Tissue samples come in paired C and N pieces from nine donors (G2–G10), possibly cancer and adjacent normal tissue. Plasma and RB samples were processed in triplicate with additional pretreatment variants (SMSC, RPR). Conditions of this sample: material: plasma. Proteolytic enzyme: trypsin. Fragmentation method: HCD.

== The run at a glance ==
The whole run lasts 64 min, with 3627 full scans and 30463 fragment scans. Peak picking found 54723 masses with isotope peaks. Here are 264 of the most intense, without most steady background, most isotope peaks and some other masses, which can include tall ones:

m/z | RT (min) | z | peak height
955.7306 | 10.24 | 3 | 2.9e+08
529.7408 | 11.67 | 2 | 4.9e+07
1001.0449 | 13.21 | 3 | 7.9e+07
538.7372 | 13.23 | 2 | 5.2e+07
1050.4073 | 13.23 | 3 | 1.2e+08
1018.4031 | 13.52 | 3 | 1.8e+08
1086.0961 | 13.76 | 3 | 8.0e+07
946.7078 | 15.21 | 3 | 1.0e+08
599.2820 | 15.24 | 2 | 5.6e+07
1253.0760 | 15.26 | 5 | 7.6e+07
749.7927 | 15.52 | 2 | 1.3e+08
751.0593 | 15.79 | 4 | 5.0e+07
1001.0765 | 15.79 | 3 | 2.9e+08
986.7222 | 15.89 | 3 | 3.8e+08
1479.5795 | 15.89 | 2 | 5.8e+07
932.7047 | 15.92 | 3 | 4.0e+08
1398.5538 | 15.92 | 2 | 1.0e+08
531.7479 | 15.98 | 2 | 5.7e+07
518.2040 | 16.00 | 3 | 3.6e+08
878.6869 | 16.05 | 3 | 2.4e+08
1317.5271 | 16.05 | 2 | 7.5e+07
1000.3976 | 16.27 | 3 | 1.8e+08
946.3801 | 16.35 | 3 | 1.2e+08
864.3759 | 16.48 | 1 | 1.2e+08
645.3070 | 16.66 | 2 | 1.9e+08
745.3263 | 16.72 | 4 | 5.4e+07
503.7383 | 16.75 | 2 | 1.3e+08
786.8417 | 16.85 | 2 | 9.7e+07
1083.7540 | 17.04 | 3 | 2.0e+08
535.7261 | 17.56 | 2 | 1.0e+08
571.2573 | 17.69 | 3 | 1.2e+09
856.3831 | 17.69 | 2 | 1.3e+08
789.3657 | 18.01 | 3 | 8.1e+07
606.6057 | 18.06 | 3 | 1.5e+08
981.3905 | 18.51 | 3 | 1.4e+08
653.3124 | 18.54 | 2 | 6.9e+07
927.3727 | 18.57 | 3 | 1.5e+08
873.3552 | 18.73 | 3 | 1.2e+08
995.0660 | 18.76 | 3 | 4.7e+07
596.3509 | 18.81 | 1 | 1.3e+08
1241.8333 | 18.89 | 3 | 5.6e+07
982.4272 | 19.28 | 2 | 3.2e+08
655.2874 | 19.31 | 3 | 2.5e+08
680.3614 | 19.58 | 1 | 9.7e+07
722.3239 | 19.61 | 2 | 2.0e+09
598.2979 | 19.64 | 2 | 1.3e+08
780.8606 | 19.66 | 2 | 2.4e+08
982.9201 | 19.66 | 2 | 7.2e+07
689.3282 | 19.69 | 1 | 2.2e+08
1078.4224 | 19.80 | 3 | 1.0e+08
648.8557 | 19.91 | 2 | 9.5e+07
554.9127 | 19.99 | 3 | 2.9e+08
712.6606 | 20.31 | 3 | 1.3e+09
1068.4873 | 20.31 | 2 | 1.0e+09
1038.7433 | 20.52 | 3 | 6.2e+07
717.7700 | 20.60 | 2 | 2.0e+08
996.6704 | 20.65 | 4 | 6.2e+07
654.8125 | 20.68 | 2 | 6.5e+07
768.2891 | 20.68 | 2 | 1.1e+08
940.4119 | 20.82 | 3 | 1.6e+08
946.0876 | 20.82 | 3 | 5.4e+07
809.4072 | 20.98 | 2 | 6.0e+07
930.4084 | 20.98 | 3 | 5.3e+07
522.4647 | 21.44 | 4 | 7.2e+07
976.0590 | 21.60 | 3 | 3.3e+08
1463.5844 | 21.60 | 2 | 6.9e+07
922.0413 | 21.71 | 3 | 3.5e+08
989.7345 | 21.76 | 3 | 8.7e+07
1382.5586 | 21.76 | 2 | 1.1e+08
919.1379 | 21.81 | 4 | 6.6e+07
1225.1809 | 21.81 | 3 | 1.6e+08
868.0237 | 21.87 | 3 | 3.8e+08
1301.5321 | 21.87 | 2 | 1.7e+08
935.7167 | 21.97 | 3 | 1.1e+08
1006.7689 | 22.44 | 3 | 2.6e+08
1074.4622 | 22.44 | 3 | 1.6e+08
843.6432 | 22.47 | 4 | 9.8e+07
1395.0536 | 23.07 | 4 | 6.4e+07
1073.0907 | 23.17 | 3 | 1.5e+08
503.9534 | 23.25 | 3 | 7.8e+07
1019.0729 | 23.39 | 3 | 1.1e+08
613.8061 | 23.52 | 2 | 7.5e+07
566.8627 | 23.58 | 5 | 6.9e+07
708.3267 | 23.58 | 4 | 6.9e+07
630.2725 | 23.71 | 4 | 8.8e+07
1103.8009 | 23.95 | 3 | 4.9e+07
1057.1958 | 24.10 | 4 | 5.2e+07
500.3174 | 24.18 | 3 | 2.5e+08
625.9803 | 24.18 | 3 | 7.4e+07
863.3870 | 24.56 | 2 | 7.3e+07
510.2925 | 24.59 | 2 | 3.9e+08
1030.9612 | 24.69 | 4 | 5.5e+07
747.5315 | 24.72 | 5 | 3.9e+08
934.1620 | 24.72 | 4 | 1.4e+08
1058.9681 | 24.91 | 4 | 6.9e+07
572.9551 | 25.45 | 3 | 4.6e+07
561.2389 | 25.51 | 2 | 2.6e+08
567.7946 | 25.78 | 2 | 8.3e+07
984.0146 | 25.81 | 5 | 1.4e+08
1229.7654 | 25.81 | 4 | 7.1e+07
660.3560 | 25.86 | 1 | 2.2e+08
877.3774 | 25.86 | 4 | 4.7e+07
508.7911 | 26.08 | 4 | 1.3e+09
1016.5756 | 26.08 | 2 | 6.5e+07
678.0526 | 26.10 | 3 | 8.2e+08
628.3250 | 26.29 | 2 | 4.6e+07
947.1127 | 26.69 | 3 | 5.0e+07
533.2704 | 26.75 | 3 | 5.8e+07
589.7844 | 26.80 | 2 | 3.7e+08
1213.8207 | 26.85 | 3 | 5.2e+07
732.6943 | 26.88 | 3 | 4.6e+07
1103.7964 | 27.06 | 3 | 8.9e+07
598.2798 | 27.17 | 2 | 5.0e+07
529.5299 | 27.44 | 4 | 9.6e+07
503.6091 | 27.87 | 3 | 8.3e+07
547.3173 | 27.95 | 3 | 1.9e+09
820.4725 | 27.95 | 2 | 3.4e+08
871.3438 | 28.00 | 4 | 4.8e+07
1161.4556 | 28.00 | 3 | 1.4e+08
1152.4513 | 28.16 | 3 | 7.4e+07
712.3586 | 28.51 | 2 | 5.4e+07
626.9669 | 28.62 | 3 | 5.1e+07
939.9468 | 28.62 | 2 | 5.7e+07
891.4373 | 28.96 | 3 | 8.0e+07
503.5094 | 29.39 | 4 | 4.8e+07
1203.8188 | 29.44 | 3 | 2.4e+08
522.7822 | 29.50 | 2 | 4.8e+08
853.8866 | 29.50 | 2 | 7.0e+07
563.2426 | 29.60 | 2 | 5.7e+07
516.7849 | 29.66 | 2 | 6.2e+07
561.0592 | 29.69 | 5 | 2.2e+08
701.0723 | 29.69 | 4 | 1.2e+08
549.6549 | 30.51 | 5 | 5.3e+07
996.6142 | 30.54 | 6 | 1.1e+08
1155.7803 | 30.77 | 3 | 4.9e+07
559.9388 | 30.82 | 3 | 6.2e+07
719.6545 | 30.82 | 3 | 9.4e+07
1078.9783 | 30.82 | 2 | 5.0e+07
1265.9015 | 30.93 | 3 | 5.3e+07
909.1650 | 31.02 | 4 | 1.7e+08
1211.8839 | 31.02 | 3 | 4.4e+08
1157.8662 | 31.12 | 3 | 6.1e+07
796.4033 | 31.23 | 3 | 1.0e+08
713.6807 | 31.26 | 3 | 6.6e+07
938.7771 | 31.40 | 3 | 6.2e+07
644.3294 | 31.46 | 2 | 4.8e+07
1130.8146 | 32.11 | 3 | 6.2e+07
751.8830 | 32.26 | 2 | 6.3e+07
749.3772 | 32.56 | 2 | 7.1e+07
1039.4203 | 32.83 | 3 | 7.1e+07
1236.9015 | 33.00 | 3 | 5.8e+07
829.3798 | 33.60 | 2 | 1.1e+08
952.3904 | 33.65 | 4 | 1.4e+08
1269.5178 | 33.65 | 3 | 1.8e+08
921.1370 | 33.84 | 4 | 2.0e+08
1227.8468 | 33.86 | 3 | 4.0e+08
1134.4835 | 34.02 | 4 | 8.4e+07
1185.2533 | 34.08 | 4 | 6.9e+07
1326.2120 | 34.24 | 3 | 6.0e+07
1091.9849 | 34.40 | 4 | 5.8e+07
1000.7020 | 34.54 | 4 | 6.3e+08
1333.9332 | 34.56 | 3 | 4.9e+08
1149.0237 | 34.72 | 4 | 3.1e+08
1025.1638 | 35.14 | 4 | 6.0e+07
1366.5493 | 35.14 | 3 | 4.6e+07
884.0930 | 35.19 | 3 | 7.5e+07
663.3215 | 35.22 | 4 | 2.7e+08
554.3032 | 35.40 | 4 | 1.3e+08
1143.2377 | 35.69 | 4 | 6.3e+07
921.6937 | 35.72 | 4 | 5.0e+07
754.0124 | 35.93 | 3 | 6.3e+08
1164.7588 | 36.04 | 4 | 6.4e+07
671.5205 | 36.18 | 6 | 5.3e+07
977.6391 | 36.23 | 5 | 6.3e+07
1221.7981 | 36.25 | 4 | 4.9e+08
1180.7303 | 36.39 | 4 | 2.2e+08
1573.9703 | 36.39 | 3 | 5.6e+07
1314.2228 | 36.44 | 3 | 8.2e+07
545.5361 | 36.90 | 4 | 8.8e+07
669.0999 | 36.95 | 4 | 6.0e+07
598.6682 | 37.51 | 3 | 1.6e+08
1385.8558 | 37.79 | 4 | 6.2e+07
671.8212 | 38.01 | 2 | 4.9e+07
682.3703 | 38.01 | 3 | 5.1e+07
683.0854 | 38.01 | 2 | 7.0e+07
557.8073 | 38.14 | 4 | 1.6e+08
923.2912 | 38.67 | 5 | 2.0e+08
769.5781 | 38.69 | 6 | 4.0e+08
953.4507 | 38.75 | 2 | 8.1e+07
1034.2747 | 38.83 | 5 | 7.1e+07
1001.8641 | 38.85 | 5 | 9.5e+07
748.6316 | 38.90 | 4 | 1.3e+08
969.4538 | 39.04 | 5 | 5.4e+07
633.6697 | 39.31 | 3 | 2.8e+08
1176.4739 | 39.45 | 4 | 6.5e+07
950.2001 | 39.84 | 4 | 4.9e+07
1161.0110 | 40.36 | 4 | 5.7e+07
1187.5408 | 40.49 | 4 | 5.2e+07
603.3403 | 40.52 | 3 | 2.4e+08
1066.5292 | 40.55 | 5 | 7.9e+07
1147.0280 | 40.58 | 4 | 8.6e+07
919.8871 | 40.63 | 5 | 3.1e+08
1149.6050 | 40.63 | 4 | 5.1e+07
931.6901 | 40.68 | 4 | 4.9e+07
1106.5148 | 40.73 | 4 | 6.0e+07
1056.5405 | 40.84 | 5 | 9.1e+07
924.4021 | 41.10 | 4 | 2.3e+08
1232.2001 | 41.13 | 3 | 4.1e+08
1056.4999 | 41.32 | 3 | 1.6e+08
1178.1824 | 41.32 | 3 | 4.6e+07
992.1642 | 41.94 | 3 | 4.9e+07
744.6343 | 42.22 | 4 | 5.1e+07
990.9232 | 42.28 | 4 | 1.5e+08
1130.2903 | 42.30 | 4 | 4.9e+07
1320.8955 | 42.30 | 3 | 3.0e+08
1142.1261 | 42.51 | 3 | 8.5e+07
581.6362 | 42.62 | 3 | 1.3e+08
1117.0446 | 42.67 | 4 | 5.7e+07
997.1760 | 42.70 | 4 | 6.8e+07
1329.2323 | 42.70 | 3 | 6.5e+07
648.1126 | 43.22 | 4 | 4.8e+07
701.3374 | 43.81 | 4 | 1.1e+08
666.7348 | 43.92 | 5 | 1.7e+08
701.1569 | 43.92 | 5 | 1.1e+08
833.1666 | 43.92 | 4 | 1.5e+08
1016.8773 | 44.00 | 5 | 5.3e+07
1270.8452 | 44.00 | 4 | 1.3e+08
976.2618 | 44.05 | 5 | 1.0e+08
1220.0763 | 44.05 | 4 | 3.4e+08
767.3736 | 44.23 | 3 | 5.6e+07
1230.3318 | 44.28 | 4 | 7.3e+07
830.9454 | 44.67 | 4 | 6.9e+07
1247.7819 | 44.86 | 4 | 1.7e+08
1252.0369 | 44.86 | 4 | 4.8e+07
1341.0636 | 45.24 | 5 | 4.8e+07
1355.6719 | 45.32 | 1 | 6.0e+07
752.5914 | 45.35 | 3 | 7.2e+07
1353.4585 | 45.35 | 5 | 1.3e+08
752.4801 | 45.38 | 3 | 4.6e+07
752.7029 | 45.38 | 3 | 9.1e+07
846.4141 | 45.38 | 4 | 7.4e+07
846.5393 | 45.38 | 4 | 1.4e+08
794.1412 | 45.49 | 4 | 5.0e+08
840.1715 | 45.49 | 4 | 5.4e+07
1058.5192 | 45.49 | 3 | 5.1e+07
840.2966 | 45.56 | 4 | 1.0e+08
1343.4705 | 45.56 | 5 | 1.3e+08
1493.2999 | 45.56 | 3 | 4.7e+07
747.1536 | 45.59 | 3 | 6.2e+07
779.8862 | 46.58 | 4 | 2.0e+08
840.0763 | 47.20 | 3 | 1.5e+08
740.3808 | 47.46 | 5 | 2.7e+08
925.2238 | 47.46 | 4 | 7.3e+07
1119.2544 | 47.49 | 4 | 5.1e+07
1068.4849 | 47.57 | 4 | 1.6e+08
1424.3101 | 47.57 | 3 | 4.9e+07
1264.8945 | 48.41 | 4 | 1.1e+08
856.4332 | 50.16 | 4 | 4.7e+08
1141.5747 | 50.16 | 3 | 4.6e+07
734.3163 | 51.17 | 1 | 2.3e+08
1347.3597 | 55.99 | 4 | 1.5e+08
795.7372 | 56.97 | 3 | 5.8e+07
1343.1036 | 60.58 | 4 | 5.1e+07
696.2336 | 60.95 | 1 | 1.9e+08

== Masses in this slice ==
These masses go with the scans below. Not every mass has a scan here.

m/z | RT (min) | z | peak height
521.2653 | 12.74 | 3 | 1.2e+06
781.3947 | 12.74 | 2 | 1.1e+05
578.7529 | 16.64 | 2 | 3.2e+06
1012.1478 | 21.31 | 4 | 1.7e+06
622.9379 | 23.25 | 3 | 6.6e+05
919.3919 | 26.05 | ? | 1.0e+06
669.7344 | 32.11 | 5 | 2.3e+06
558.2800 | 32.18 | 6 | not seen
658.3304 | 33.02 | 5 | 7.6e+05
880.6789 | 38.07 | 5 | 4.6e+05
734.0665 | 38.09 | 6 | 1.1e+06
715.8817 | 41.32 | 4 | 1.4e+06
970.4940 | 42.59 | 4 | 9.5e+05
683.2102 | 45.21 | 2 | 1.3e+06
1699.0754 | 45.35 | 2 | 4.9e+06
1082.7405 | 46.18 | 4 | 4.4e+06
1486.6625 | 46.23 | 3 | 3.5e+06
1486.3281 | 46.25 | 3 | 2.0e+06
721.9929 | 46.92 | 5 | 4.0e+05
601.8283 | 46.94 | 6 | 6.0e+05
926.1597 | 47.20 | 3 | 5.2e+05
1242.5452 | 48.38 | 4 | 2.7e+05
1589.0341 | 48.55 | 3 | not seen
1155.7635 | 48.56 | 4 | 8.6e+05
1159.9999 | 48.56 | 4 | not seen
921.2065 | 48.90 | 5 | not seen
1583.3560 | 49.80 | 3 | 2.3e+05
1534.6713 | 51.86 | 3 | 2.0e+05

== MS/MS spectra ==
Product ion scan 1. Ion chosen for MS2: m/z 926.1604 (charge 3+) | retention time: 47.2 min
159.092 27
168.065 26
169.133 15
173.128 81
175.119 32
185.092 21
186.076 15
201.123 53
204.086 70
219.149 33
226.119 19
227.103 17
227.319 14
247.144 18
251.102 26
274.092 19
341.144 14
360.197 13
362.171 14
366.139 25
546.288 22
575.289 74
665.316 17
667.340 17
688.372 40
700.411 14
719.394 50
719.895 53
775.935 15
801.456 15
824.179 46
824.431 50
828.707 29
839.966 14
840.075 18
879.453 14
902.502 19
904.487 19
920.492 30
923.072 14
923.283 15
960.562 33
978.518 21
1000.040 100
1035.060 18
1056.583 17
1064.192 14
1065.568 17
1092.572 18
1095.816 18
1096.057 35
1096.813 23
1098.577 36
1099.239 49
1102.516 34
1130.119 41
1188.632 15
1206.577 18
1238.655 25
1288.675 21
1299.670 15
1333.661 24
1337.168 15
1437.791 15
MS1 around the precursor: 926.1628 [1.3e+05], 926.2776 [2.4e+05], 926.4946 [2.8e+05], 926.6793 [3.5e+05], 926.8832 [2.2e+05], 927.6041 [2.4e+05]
Peak annotations: 175.12: y1; 360.20: y3; 575.29: y6; 688.37: y7; 801.46: y8; 902.50: y9; 1065.57: y10; 1299.67: y12; 1000.04: y18++; 1056.58: y19++; 1288.68: y23++; 201.12: b2; 665.32: b6; 173.13: a2; 920.49: parent-NH3+++; 700.41: internal PSFRLV
Peptide matches:
1) SITTDFIPSFRLVAYYTLIGASGQR (0.99)

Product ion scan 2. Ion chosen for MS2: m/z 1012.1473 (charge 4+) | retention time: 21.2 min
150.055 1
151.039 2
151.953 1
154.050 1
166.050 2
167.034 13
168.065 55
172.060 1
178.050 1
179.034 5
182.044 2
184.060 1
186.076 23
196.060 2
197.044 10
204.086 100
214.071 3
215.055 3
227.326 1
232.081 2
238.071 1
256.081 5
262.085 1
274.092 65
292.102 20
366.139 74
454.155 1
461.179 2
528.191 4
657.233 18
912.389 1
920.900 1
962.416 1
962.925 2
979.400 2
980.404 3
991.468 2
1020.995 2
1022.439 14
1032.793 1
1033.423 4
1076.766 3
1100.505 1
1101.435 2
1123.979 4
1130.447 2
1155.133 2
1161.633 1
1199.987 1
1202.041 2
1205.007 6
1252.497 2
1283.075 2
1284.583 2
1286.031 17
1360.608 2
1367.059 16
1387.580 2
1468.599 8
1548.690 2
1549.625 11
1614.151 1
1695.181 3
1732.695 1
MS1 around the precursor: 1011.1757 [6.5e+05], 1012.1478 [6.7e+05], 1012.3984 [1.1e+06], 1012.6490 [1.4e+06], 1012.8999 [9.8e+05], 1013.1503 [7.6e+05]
Peak annotations: none
Peptide matches: unassigned

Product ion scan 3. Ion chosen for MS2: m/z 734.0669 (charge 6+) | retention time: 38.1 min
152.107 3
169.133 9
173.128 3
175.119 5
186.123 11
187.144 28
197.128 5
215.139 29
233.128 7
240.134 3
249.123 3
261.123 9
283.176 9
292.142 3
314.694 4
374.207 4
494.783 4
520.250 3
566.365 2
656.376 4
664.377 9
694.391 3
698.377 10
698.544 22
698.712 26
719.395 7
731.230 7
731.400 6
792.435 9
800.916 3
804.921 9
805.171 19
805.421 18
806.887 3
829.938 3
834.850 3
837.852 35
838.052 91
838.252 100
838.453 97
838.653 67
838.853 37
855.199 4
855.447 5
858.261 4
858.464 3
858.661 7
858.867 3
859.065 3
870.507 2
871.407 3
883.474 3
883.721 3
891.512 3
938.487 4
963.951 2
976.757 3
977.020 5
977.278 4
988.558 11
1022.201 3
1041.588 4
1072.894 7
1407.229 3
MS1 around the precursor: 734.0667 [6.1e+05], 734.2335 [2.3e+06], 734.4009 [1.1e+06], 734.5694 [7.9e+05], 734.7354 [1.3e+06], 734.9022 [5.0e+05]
Peak annotations: 175.12: y1; 664.38: y6; 792.44: y7; 891.51: y8; 988.56: y9; 494.78: y9++; 694.39: y18+++; 1072.89: y28+++; 698.38: y37^6; 215.14: b2; 870.51: b8; 197.13: b2-H2O; 187.14: a2; 731.23: parent-NH3^6; 698.54: y37^6 isotope; 698.71: y37^6 2nd isotope; 731.40: parent-NH3^6 isotope
Peptide matches:
1) ITPGKPYILTVPGHLDEMQLDIQARYIYGKPVQGVAYVR (0.60)

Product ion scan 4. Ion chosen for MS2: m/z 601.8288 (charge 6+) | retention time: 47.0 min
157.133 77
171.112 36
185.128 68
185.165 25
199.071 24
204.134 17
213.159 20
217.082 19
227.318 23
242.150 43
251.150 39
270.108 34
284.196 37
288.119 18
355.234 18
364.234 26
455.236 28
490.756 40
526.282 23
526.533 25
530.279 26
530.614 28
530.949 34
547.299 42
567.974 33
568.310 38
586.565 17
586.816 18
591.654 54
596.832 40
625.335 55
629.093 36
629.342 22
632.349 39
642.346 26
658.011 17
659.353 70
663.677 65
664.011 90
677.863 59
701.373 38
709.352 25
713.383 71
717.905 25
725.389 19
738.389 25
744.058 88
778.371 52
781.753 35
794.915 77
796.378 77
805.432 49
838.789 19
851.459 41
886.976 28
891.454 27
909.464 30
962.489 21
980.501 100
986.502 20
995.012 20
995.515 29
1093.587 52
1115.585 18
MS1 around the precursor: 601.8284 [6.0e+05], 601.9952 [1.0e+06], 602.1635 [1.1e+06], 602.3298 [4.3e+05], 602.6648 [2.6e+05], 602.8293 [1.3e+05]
Peak annotations: 204.13: y2; 659.35: y6; 642.35: y12++; 677.86: y13++; 713.38: y14++; 794.92: y15++; 530.28: y15+++; 851.46: y16++; 567.97: y16+++; 886.98: y17++; 591.65: y17+++; 625.34: y18+++; 995.01: y19++; 663.68: y19+++; 701.37: y20+++; 1115.59: y22++; 744.06: y22+++; 781.75: y23+++; 805.43: y24+++; 251.15: b2; 364.23: b3; 709.35: b6; 796.38: b7; 909.46: b8; 455.24: b8++; 980.50: b9; 490.76: b9++; 1093.59: b10; 547.30: b10++; 596.83: b11++; 632.35: b12++; 986.50: y19-NH3++; 778.37: b7-H2O; 891.45: b8-H2O; 962.49: b9-H2O; 157.13: internal LA-CO; 171.11: internal VA; 185.13: internal LA; 185.17: internal LV-CO; 199.07: internal TD-H2O; 213.16: internal LV; 217.08: internal TD; 242.15: internal ALG; 270.11: internal DTA-H2O; 284.20: internal ALV; 288.12: internal DTA; 355.23: internal ALVA; 530.61: y15+++ isotope; 530.95: y15+++ 2nd isotope; 568.31: y16+++ isotope; 664.01: y19+++ isotope; 995.52: y19++ isotope
Peptide matches:
1) LHLETDSLALVALGALDTALYAAGSKSHKPLNMGK (0.99)

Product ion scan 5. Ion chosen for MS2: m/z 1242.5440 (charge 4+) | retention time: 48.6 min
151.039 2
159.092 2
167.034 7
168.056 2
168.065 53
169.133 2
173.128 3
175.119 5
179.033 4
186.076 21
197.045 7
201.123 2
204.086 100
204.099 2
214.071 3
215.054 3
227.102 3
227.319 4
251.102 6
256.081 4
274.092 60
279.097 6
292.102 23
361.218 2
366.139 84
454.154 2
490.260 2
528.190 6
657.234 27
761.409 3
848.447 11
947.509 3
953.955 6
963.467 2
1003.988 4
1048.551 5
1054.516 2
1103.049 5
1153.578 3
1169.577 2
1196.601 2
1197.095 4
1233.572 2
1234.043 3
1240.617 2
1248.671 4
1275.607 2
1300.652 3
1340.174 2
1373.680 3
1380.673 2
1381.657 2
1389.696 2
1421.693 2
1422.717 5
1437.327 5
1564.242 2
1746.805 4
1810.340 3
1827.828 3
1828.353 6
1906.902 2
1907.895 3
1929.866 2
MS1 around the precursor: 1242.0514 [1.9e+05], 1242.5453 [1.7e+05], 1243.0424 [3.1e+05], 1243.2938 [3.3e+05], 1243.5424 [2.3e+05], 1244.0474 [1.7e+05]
Peak annotations: 175.12: y1; 361.22: y3; 490.26: y4; 761.41: y7; 848.45: y8; 947.51: y9; 1048.55: y10; 1248.67: y12; 1233.57: b11-NH3; 168.07: oxonium HexNAc-2H2O; 186.08: oxonium HexNAc-H2O; 204.09: oxonium HexNAc; 274.09: oxonium NeuAc-H2O; 292.10: oxonium NeuAc; 366.14: oxonium HexHexNAc; 528.19: oxonium Hex2HexNAc; 657.23: oxonium HexHexNAcNeuAc; 1300.65: Y1++; 1564.24: Y4++; 173.13: internal LS-CO; 201.12: internal LS; 251.10: internal SY
Peptide matches:
1) GC(cam)VLLSYLNETVTVSASLESVR with an N-glycan of about 2570 Da, composition not settled (0.90)

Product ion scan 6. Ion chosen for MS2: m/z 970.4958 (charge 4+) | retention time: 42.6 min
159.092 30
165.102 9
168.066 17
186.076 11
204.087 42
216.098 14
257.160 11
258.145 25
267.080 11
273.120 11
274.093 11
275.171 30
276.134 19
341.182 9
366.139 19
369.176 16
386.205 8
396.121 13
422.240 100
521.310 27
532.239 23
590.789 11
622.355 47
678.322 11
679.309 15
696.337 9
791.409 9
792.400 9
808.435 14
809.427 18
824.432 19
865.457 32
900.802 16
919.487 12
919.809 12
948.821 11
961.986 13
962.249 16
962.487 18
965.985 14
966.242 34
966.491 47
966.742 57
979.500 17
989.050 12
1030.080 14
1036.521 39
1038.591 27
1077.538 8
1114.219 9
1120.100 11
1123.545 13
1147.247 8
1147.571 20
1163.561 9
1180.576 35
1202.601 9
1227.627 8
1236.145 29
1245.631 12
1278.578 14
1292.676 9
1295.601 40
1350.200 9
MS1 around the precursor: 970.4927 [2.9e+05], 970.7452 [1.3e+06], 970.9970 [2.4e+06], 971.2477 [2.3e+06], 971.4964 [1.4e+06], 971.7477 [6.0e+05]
Peak annotations: 275.17: y2; 422.24: y3; 521.31: y4; 622.36: y5; 808.44: y6; 865.46: y7; 979.50: y8; 1036.52: y9; 1123.55: y10; 1180.58: y11; 590.79: y11++; 1295.60: y12; 216.10: b2; 273.12: b3; 386.21: b4; 696.34: b6; 809.43: b7; 989.05: b17++; 1038.59: b18++; 1236.15: b21++; 824.43: b21+++; 1292.68: b22++; 1350.20: b23++; 257.16: y2-H2O; 258.15: y2-NH3; 1278.58: y12-NH3; 369.18: b4-NH3; 532.24: b5-NH3; 678.32: b6-H2O; 679.31: b6-NH3; 791.41: b7-H2O; 792.40: b7-NH3; 1030.08: b18-NH3++; 1227.63: b21-NH3++; 965.99: parent-H2O++++; 966.24: parent-NH3++++; 267.08: internal YC; 276.13: internal QF; 396.12: internal YCE; 159.09: W immonium; 966.49: parent-NH3++++ isotope; 966.74: parent-NH3++++ 2nd isotope
Peptide matches:
1) QSGLYFIKPLKANQQFLVYCEIDGSGNGWTVFQK (0.99)

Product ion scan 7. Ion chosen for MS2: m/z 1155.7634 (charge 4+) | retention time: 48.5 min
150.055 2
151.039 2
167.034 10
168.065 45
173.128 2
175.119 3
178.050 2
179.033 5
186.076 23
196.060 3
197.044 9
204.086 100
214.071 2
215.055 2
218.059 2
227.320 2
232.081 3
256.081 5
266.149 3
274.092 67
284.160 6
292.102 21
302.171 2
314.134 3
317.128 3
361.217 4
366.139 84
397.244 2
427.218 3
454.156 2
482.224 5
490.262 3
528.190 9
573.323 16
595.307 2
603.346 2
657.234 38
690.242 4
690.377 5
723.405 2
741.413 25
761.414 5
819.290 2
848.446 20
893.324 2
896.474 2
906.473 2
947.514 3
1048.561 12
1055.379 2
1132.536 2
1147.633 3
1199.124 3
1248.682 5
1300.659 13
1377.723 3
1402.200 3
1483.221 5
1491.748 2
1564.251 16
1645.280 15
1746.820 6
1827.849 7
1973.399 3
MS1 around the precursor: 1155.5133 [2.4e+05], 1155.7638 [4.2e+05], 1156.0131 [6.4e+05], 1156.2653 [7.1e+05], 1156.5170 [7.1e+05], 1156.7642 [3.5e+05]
Peak annotations: 175.12: y1; 361.22: y3; 490.26: y4; 603.35: y5; 690.38: y6; 761.41: y7; 848.45: y8; 947.51: y9; 1048.56: y10; 1147.63: y11; 1248.68: y12; 1377.72: y13; 218.06: b2; 317.13: b3; 906.47: b8; 1132.54: b10-NH3; 168.07: oxonium HexNAc-2H2O; 186.08: oxonium HexNAc-H2O; 204.09: oxonium HexNAc; 366.14: oxonium HexHexNAc; 528.19: oxonium Hex2HexNAc; 1199.12: Y0++; 1300.66: Y1++; 1402.20: Y2++; 1483.22: Y3++; 1564.25: Y4++; 1645.28: Y5++; 284.16: internal TVT-H2O; 302.17: internal TVT
Peptide matches:
1) GC(cam)VLLSYLNETVTVSASLESVR with an N-glycan of about 2223 Da, composition not settled (0.90)

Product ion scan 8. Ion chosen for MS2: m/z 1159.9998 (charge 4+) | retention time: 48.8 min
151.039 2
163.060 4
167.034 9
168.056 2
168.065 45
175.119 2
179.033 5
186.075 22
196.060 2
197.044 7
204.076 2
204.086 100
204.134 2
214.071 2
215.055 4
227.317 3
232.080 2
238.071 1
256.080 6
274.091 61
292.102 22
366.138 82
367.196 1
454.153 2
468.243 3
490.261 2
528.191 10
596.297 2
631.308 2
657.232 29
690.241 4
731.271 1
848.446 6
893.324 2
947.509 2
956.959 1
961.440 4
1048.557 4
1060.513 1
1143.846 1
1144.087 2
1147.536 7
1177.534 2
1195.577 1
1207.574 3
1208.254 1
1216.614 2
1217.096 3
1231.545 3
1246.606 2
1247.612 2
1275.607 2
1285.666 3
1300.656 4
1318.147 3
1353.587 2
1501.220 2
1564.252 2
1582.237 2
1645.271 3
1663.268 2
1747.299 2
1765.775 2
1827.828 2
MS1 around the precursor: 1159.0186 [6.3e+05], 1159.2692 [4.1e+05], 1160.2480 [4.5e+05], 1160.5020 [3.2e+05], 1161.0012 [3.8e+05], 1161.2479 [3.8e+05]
Peak annotations: 175.12: y1; 490.26: y4; 848.45: y8; 947.51: y9; 1048.56: y10; 168.07: oxonium HexNAc-2H2O; 186.08: oxonium HexNAc-H2O; 204.09: oxonium HexNAc; 274.09: oxonium NeuAc-H2O; 292.10: oxonium NeuAc; 366.14: oxonium HexHexNAc; 528.19: oxonium Hex2HexNAc; 657.23: oxonium HexHexNAcNeuAc; 1300.66: Y1++; 1564.25: Y4++; 1645.27: Y5++
Peptide matches:
1) GC(cam)VLLSYLNETVTVSASLESVR with an N-glycan of about 2238 Da, composition not settled, taking the precursor as the M+2 isotope peak (0.90)

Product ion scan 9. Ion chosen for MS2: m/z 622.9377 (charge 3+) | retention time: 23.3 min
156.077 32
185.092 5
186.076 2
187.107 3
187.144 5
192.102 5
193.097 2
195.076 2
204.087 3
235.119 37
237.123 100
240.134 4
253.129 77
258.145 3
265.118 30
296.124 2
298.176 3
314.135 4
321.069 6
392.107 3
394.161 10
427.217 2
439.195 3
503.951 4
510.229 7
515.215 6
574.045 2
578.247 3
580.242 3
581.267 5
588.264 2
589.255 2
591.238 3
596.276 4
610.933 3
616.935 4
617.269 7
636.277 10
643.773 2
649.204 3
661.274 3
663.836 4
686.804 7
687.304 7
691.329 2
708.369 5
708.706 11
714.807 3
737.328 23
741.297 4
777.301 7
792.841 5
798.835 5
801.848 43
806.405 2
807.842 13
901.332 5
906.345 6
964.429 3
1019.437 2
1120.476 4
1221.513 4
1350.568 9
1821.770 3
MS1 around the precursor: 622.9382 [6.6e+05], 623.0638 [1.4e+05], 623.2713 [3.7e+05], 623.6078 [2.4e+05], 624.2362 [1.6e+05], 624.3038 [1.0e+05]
Peak annotations: 156.08: y1; 253.13: y2; 439.20: y4; 510.23: y5; 581.27: y6; 741.30: y7; 901.33: y8; 515.22: y9++; 636.28: y11++; 686.80: y12++; 737.33: y13++; 801.85: y14++; 589.26: y15+++; 265.12: b2; 394.16: b3; 643.77: b10++; 714.81: b12++; 807.84: b14++; 235.12: y2-H2O; 792.84: y14-H2O++; 578.25: b5-H2O; 691.33: b6-H2O; 798.84: b14-H2O++; 237.12: a2; 616.94: parent-H2O+++; 617.27: parent-NH3+++; 240.13: internal EK-H2O; 258.15: internal EK; 321.07: internal C(cam)C(cam); 392.11: internal C(cam)C(cam)A; 687.30: y12++ isotope
Peptide matches:
1) TYETTLEKC(cam)C(cam)AAADPH (0.99)

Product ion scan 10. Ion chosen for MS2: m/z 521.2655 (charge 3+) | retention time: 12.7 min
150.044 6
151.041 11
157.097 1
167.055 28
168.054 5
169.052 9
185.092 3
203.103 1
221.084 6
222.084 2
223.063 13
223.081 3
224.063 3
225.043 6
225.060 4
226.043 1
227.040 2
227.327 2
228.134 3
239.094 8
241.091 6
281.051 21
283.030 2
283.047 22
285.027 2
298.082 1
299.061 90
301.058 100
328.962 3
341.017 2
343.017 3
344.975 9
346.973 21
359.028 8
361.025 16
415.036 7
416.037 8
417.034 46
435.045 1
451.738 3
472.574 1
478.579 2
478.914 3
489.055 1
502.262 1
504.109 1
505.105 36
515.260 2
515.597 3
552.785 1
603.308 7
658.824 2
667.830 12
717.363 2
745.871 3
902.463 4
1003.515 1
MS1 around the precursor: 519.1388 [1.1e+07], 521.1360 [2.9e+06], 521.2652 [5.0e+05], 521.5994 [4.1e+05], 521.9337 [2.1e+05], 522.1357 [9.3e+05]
Peak annotations: 902.46: y8; 451.74: y8++; 1003.52: y9; 502.26: y9++; 552.79: y10++; 603.31: y11++; 667.83: y12++; 717.36: y13++; 478.58: y13+++; 745.87: y14++; 228.13: b3; 658.82: y12-H2O++; 515.26: parent-H2O+++; 515.60: parent-H2O+++ isotope
Peptide matches:
1) AGVETTTPSKQSNNK (0.90)

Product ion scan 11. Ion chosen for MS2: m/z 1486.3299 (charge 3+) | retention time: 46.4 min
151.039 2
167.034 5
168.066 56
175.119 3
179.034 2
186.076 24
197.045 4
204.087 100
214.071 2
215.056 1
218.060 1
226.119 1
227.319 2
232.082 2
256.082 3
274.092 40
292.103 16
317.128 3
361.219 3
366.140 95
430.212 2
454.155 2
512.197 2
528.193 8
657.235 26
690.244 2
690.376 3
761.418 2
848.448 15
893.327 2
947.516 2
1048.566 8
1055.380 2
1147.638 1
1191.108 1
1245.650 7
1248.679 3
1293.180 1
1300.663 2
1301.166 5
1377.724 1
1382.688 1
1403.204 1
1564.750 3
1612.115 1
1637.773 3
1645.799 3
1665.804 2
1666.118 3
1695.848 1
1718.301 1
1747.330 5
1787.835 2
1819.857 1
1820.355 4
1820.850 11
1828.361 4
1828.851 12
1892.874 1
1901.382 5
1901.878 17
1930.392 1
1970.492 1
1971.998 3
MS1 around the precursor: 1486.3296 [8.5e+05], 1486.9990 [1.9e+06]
Peak annotations: none
Peptide matches: no reliable match

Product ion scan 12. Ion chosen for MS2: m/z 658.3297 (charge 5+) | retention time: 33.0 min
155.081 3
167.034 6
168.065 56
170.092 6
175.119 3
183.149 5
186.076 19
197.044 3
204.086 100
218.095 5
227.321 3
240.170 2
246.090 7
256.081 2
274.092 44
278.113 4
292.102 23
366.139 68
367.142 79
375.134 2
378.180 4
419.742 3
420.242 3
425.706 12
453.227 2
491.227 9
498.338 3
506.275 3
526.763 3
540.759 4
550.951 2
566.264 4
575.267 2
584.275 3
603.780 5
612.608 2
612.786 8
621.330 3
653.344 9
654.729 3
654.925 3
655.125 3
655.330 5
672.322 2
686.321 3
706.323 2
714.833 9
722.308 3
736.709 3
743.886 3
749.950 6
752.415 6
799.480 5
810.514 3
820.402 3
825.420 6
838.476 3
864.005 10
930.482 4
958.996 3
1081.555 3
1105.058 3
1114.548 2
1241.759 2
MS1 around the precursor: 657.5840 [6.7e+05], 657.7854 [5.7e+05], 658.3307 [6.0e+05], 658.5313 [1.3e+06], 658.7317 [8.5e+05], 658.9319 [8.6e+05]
Peak annotations: 378.18: y3; 506.28: y4; 653.34: y5; 752.42: y6; 743.89: y12++; 825.42: y13++; 930.48: y15++; 959.00: y16++; 736.71: y19+++; 425.71: b8++; 491.23: b9++; 540.76: b10++; 584.28: b11++; 612.79: b12++; 686.32: b13++; 714.83: b14++; 575.27: b11-H2O++; 603.78: b12-H2O++; 706.32: b14-NH3++; 654.73: parent-H2O^5; 654.93: parent-NH3^5; 655.13: parent-NH3^5 isotope; 655.33: parent-NH3^5 2nd isotope
Peptide matches:
1) KPDVSHGEMVSGFGPIYNYKDTIVFKCQK (0.99)

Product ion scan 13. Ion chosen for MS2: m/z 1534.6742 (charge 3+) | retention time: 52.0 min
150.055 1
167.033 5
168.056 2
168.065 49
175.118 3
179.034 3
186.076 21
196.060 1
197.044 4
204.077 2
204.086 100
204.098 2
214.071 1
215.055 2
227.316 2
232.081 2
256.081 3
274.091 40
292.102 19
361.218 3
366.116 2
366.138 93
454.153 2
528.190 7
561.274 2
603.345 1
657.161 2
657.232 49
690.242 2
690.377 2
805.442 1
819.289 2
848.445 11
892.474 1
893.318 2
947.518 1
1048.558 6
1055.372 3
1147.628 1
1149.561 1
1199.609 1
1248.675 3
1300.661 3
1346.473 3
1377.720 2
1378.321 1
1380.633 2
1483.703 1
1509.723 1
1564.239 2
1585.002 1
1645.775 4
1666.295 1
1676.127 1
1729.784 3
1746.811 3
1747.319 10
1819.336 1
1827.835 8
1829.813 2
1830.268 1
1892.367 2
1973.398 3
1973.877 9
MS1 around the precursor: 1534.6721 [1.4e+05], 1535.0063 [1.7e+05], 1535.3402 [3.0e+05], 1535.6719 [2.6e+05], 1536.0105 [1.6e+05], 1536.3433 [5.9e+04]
Peak annotations: 175.12: y1; 361.22: y3; 603.35: y5; 690.38: y6; 848.45: y8; 947.52: y9; 1048.56: y10; 1147.63: y11; 1248.68: y12; 1377.72: y13; 1149.56: b10; 168.07: oxonium HexNAc-2H2O; 186.08: oxonium HexNAc-H2O; 204.09: oxonium HexNAc; 274.09: oxonium NeuAc-H2O; 292.10: oxonium NeuAc; 366.14: oxonium HexHexNAc; 528.19: oxonium Hex2HexNAc; 657.23: oxonium HexHexNAcNeuAc; 1300.66: Y1++; 1564.24: Y4++
Peptide matches:
1) GC(cam)VLLSYLN(HexNAc4Hex5NeuAc2)ETVTVSASLESVR (0.90)

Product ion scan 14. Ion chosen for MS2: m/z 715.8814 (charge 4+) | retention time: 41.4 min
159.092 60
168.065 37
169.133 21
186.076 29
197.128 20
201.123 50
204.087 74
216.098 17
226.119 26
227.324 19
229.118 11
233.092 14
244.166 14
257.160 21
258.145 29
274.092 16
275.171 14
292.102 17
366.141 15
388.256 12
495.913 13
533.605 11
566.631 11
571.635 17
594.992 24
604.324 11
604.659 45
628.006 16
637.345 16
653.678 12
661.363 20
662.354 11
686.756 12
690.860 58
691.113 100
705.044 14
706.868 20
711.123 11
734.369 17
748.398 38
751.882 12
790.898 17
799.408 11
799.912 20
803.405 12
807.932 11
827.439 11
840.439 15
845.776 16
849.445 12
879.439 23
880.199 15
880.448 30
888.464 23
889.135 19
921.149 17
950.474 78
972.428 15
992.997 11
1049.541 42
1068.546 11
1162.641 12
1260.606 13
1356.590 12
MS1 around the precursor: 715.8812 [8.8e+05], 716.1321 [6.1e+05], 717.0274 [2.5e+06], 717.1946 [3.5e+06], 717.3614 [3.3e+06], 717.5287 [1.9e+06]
Peak annotations: 275.17: y2; 388.26: y3; 661.36: y5; 748.40: y6; 879.44: y7; 950.47: y8; 1049.54: y9; 1162.64: y10; 845.78: y22+++; 888.46: y23+++; 690.86: y24++++; 197.13: b2; 849.45: b15++; 566.63: b15+++; 604.32: b16+++; 637.35: b17+++; 257.16: y2-H2O; 258.15: y2-NH3; 840.44: b15-H2O++; 169.13: a2; 711.12: parent-H2O++++; 159.09: W immonium; 604.66: b16+++ isotope; 691.11: y24++++ isotope; 880.45: y7 isotope
Peptide matches:
1) VPQTDMTFRHVGSKLIVAMSSWLQK selected as M+1 (0.90)

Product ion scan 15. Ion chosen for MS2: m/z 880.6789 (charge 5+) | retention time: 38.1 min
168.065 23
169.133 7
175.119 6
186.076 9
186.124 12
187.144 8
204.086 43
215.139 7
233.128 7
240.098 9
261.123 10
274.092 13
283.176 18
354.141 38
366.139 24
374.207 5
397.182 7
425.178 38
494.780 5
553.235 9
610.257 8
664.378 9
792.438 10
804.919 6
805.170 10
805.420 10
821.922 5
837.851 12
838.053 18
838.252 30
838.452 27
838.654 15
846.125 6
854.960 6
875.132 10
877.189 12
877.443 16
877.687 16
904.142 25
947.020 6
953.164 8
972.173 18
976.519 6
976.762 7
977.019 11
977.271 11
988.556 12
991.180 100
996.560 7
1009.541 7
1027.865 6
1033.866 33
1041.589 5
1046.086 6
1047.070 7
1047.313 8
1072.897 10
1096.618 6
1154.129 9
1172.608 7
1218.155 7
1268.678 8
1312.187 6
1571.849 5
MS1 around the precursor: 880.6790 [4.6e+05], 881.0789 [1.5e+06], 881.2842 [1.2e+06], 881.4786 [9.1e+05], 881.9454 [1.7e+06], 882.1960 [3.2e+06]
Peak annotations: 175.12: y1; 664.38: y6; 792.44: y7; 988.56: y9; 494.78: y9++; 1072.90: y28+++; 837.85: y37^5; 215.14: b2; 187.14: a2; 838.05: y37^5 isotope; 838.25: y37^5 2nd isotope; 838.45: y37^5 3rd isotope
Peptide matches:
1) ITPGKPYILTVPGHLDEMQLDIQARYIYGKPVQGVAYVR (0.60)

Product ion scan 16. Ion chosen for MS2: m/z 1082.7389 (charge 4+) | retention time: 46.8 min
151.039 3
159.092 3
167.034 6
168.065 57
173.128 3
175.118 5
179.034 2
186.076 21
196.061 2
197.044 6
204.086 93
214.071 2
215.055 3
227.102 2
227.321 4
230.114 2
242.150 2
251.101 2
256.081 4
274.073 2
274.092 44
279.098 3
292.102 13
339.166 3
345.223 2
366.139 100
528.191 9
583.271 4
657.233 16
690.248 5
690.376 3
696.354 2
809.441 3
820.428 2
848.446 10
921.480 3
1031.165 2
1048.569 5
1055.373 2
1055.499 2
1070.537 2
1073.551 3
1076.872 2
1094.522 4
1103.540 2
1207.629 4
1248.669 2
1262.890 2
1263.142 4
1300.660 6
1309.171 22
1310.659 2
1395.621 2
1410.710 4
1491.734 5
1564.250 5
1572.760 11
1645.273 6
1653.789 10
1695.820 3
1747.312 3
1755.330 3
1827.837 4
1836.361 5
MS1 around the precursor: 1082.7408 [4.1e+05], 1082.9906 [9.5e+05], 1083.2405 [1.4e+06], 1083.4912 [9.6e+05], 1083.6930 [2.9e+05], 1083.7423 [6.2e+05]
Peak annotations: 175.12: y1; 690.38: y6; 848.45: y8; 1048.57: y10; 1248.67: y12; 168.07: oxonium HexNAc-2H2O; 186.08: oxonium HexNAc-H2O; 204.09: oxonium HexNAc; 366.14: oxonium HexHexNAc; 528.19: oxonium Hex2HexNAc; 1300.66: Y1++; 1564.25: Y4++; 1645.27: Y5++; 251.10: internal SY
Peptide matches:
1) GC(cam)VLLSYLNETVTVSASLESVR carrying about 1931 Da of N-glycan of unsettled composition (0.90)

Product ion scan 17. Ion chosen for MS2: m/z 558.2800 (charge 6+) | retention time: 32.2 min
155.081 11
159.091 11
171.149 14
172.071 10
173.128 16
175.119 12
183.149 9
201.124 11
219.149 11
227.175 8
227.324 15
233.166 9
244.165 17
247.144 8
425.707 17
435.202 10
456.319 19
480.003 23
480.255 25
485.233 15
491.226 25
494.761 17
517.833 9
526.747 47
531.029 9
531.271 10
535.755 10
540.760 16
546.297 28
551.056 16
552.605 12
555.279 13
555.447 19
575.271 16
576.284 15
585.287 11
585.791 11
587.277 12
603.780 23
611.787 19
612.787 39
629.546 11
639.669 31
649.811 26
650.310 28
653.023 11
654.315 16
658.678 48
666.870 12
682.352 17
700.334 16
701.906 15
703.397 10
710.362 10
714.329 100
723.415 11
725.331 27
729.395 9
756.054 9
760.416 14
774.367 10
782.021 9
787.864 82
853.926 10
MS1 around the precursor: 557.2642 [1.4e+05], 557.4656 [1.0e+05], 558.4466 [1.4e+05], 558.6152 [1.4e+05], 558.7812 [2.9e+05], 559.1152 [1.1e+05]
Compared with scan 12, the neutral mass is about 57.02 Da heavier. Recurring here: scan 12's b8++, b9++, b10++ and b12++. Moved by the same mass, divided by the ion's charge: that scan's y3 to 435.20, y5 to 710.36, y13++ to 853.93.
Peak annotations: 435.20: y3; 710.36: y5; 853.93: y13++; 639.67: y15+++; 658.68: y16+++; 425.71: b8++; 491.23: b9++; 540.76: b10++; 612.79: b12++; 575.27: b11-H2O++; 603.78: b12-H2O++; 555.28: parent-H2O^6; 555.45: parent-NH3^6
Peptide matches:
1) KPDVSHGEMVSGFGPIYNYKDTIVFKC(cam)QK (0.90)

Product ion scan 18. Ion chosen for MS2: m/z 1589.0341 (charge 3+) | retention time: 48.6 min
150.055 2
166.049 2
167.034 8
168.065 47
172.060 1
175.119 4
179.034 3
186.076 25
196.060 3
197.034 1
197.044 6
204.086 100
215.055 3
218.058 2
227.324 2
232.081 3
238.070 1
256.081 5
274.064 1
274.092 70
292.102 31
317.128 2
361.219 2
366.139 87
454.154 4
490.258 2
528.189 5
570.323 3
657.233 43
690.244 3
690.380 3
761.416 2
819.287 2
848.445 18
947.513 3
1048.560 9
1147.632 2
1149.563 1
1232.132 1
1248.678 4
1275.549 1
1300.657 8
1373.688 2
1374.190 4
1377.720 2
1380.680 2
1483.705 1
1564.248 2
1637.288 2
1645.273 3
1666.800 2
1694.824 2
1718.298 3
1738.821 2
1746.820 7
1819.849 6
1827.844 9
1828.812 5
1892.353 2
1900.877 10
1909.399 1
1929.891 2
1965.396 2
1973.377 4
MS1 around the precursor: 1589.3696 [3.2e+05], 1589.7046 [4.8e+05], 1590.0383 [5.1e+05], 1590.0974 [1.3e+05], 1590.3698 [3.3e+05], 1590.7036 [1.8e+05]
Peak annotations: 175.12: y1; 361.22: y3; 490.26: y4; 690.38: y6; 761.42: y7; 848.45: y8; 947.51: y9; 1048.56: y10; 1147.63: y11; 1248.68: y12; 1377.72: y13; 218.06: b2; 317.13: b3; 1149.56: b10; 168.07: oxonium HexNAc-2H2O; 186.08: oxonium HexNAc-H2O; 204.09: oxonium HexNAc; 274.09: oxonium NeuAc-H2O; 292.10: oxonium NeuAc; 366.14: oxonium HexHexNAc; 528.19: oxonium Hex2HexNAc; 657.23: oxonium HexHexNAcNeuAc; 1300.66: Y1++; 1373.69: Y1+Fuc++; 1564.25: Y4++; 1645.27: Y5++; 1374.19: Y1+Fuc++ isotope
Peptide matches:
1) GC(cam)VLLSYLNETVTVSASLESVR, glycosylated (about 2368 Da of glycan, composition uncertain) (0.90)

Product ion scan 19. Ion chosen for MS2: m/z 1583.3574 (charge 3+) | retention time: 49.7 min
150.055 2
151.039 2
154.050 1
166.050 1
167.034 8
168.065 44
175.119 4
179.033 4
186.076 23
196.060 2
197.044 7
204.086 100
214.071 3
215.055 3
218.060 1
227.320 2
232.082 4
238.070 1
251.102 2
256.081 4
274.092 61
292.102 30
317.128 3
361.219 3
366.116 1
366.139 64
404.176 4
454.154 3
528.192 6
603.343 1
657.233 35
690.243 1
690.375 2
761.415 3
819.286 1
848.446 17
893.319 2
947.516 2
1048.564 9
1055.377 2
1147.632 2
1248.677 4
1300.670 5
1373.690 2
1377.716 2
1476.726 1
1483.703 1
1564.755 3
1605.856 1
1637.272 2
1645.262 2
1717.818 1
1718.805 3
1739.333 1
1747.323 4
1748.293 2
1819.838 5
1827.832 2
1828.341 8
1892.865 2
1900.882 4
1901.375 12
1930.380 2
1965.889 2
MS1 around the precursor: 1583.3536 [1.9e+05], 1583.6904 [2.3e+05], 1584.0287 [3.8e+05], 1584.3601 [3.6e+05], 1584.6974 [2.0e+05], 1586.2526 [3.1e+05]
Peak annotations: 175.12: y1; 361.22: y3; 603.34: y5; 690.38: y6; 761.42: y7; 848.45: y8; 947.52: y9; 1048.56: y10; 1147.63: y11; 1248.68: y12; 1377.72: y13; 218.06: b2; 317.13: b3; 168.07: oxonium HexNAc-2H2O; 186.08: oxonium HexNAc-H2O; 204.09: oxonium HexNAc; 274.09: oxonium NeuAc-H2O; 292.10: oxonium NeuAc; 366.14: oxonium HexHexNAc; 528.19: oxonium Hex2HexNAc; 657.23: oxonium HexHexNAcNeuAc; 1300.67: Y1++; 1373.69: Y1+Fuc++; 251.10: internal SY
Peptide matches:
1) GC(cam)VLLSYLN(HexNAc4Hex5Fuc1NeuAc2)ETVTVSASLESVR (0.90)

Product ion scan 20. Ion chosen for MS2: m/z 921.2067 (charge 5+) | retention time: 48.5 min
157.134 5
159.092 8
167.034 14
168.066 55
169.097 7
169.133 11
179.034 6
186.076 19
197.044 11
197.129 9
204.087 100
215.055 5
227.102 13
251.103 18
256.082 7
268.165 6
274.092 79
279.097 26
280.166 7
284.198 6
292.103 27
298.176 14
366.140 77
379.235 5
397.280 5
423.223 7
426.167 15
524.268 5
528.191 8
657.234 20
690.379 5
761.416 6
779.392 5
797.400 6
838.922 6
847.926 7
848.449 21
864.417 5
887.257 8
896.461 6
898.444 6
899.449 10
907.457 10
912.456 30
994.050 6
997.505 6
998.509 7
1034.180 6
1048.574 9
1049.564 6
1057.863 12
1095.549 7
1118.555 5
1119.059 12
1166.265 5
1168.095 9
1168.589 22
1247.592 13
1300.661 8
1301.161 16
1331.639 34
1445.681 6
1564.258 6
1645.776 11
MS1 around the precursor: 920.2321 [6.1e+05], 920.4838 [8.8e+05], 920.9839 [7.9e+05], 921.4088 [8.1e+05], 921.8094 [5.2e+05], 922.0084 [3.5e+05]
Peak annotations: none
Peptide matches: unidentified

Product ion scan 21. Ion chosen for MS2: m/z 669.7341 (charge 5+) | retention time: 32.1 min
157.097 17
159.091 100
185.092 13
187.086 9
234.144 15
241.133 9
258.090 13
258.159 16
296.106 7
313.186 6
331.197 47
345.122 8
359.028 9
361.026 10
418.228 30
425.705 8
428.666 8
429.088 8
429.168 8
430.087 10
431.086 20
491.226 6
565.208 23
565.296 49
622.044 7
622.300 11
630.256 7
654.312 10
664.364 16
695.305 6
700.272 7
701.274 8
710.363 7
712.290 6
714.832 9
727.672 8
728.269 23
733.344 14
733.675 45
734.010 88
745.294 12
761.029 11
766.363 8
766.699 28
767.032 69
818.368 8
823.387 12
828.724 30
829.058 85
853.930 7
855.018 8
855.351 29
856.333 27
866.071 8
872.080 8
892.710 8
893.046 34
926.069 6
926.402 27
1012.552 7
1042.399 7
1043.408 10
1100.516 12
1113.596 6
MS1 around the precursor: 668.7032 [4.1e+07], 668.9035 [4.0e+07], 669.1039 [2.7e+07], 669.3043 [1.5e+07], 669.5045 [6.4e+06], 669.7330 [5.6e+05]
The same neutral mass as scan 17, in a different charge state and at about the same time. Shared peaks include scan 17's b8++, b9++, y5 and y13++.
Peak annotations: 710.36: y5; 853.93: y13++; 425.71: b8++; 491.23: b9++; 714.83: b14++; 313.19: a3
Peptide matches:
1) KPDVSHGEMVSGFGPIYNYKDTIVFKC(cam)QK (0.60)
Apparently also in the isolation window: SPC(cam)YGYQWVSEEHEEAHHTAYLVFSPSK, charge 5, m/z 668.50; its peaks: 185.09: b2; 234.14: y2; 331.20: y3; 345.12: b3; 418.23: y4; 565.21: b5; 565.30: y5; 664.36: y6; 728.27: b6; 856.33: b7; 1042.40: b8

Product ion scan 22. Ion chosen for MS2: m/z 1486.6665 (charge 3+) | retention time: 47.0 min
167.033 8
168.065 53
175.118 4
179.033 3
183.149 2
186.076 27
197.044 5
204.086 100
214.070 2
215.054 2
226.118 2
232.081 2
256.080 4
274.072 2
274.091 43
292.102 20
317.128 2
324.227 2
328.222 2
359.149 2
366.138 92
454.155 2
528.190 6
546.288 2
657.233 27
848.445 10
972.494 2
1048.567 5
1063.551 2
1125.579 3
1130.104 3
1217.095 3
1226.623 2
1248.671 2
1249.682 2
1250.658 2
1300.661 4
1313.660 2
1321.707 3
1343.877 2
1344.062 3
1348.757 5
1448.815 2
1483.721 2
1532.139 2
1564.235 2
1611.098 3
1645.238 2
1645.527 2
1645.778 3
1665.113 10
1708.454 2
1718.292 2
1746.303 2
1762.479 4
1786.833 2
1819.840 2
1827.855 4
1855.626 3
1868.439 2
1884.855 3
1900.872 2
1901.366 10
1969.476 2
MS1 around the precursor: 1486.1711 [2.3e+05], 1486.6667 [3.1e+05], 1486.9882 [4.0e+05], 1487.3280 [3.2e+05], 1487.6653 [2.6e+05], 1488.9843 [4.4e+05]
Peak annotations: 175.12: y1; 848.45: y8; 1048.57: y10; 1248.67: y12; 317.13: b3; 168.07: oxonium HexNAc-2H2O; 186.08: oxonium HexNAc-H2O; 204.09: oxonium HexNAc; 366.14: oxonium HexHexNAc; 528.19: oxonium Hex2HexNAc; 1300.66: Y1++; 1564.24: Y4++; 1249.68: y12 isotope
Peptide matches:
1) GC(cam)VLLSYLNETVTVSASLESVR, glycosylated (about 2061 Da of glycan, composition uncertain) (0.90)

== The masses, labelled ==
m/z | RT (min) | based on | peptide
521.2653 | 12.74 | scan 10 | AGVETTTPSKQSNNK
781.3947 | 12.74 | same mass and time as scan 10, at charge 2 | AGVETTTPSKQSNNK
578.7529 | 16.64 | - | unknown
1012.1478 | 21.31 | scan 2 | unknown
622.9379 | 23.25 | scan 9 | TYETTLEKC(cam)C(cam)AAADPH
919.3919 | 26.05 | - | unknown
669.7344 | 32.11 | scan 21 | KPDVSHGEMVSGFGPIYNYKDTIVFKC(cam)QK (uncertain)
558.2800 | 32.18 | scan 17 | KPDVSHGEMVSGFGPIYNYKDTIVFKC(cam)QK
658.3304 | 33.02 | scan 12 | KPDVSHGEMVSGFGPIYNYKDTIVFKCQK
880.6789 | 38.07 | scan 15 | ITPGKPYILTVPGHLDEMQLDIQARYIYGKPVQGVAYVR (uncertain)
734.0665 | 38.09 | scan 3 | ITPGKPYILTVPGHLDEMQLDIQARYIYGKPVQGVAYVR (uncertain)
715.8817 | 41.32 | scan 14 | VPQTDMTFRHVGSKLIVAMSSWLQK selected as M+1
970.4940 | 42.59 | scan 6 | QSGLYFIKPLKANQQFLVYCEIDGSGNGWTVFQK
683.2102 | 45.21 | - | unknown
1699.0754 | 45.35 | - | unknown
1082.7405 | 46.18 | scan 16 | GC(cam)VLLSYLNETVTVSASLESVR plus an N-glycan near 1931 Da; its composition is open
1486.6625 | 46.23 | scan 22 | GC(cam)VLLSYLNETVTVSASLESVR carrying about 2061 Da of N-glycan of unsettled composition
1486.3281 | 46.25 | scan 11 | unknown
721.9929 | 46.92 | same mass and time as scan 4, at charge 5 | LHLETDSLALVALGALDTALYAAGSKSHKPLNMGK
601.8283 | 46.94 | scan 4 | LHLETDSLALVALGALDTALYAAGSKSHKPLNMGK
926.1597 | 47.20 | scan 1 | SITTDFIPSFRLVAYYTLIGASGQR
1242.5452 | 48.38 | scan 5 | GC(cam)VLLSYLNETVTVSASLESVR plus an N-glycan near 2570 Da; its composition is open
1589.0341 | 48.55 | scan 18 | GC(cam)VLLSYLNETVTVSASLESVR carrying about 2368 Da of N-glycan of unsettled composition
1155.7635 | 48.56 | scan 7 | GC(cam)VLLSYLNETVTVSASLESVR plus an N-glycan near 2223 Da; its composition is open
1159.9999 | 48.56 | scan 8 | GC(cam)VLLSYLNETVTVSASLESVR, glycosylated (about 2238 Da of glycan, composition uncertain), taking the precursor as the M+2 isotope peak
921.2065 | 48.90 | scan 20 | unknown
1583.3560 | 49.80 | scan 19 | GC(cam)VLLSYLN(HexNAc4Hex5Fuc1NeuAc2)ETVTVSASLESVR
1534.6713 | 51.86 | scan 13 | GC(cam)VLLSYLN(HexNAc4Hex5NeuAc2)ETVTVSASLESVR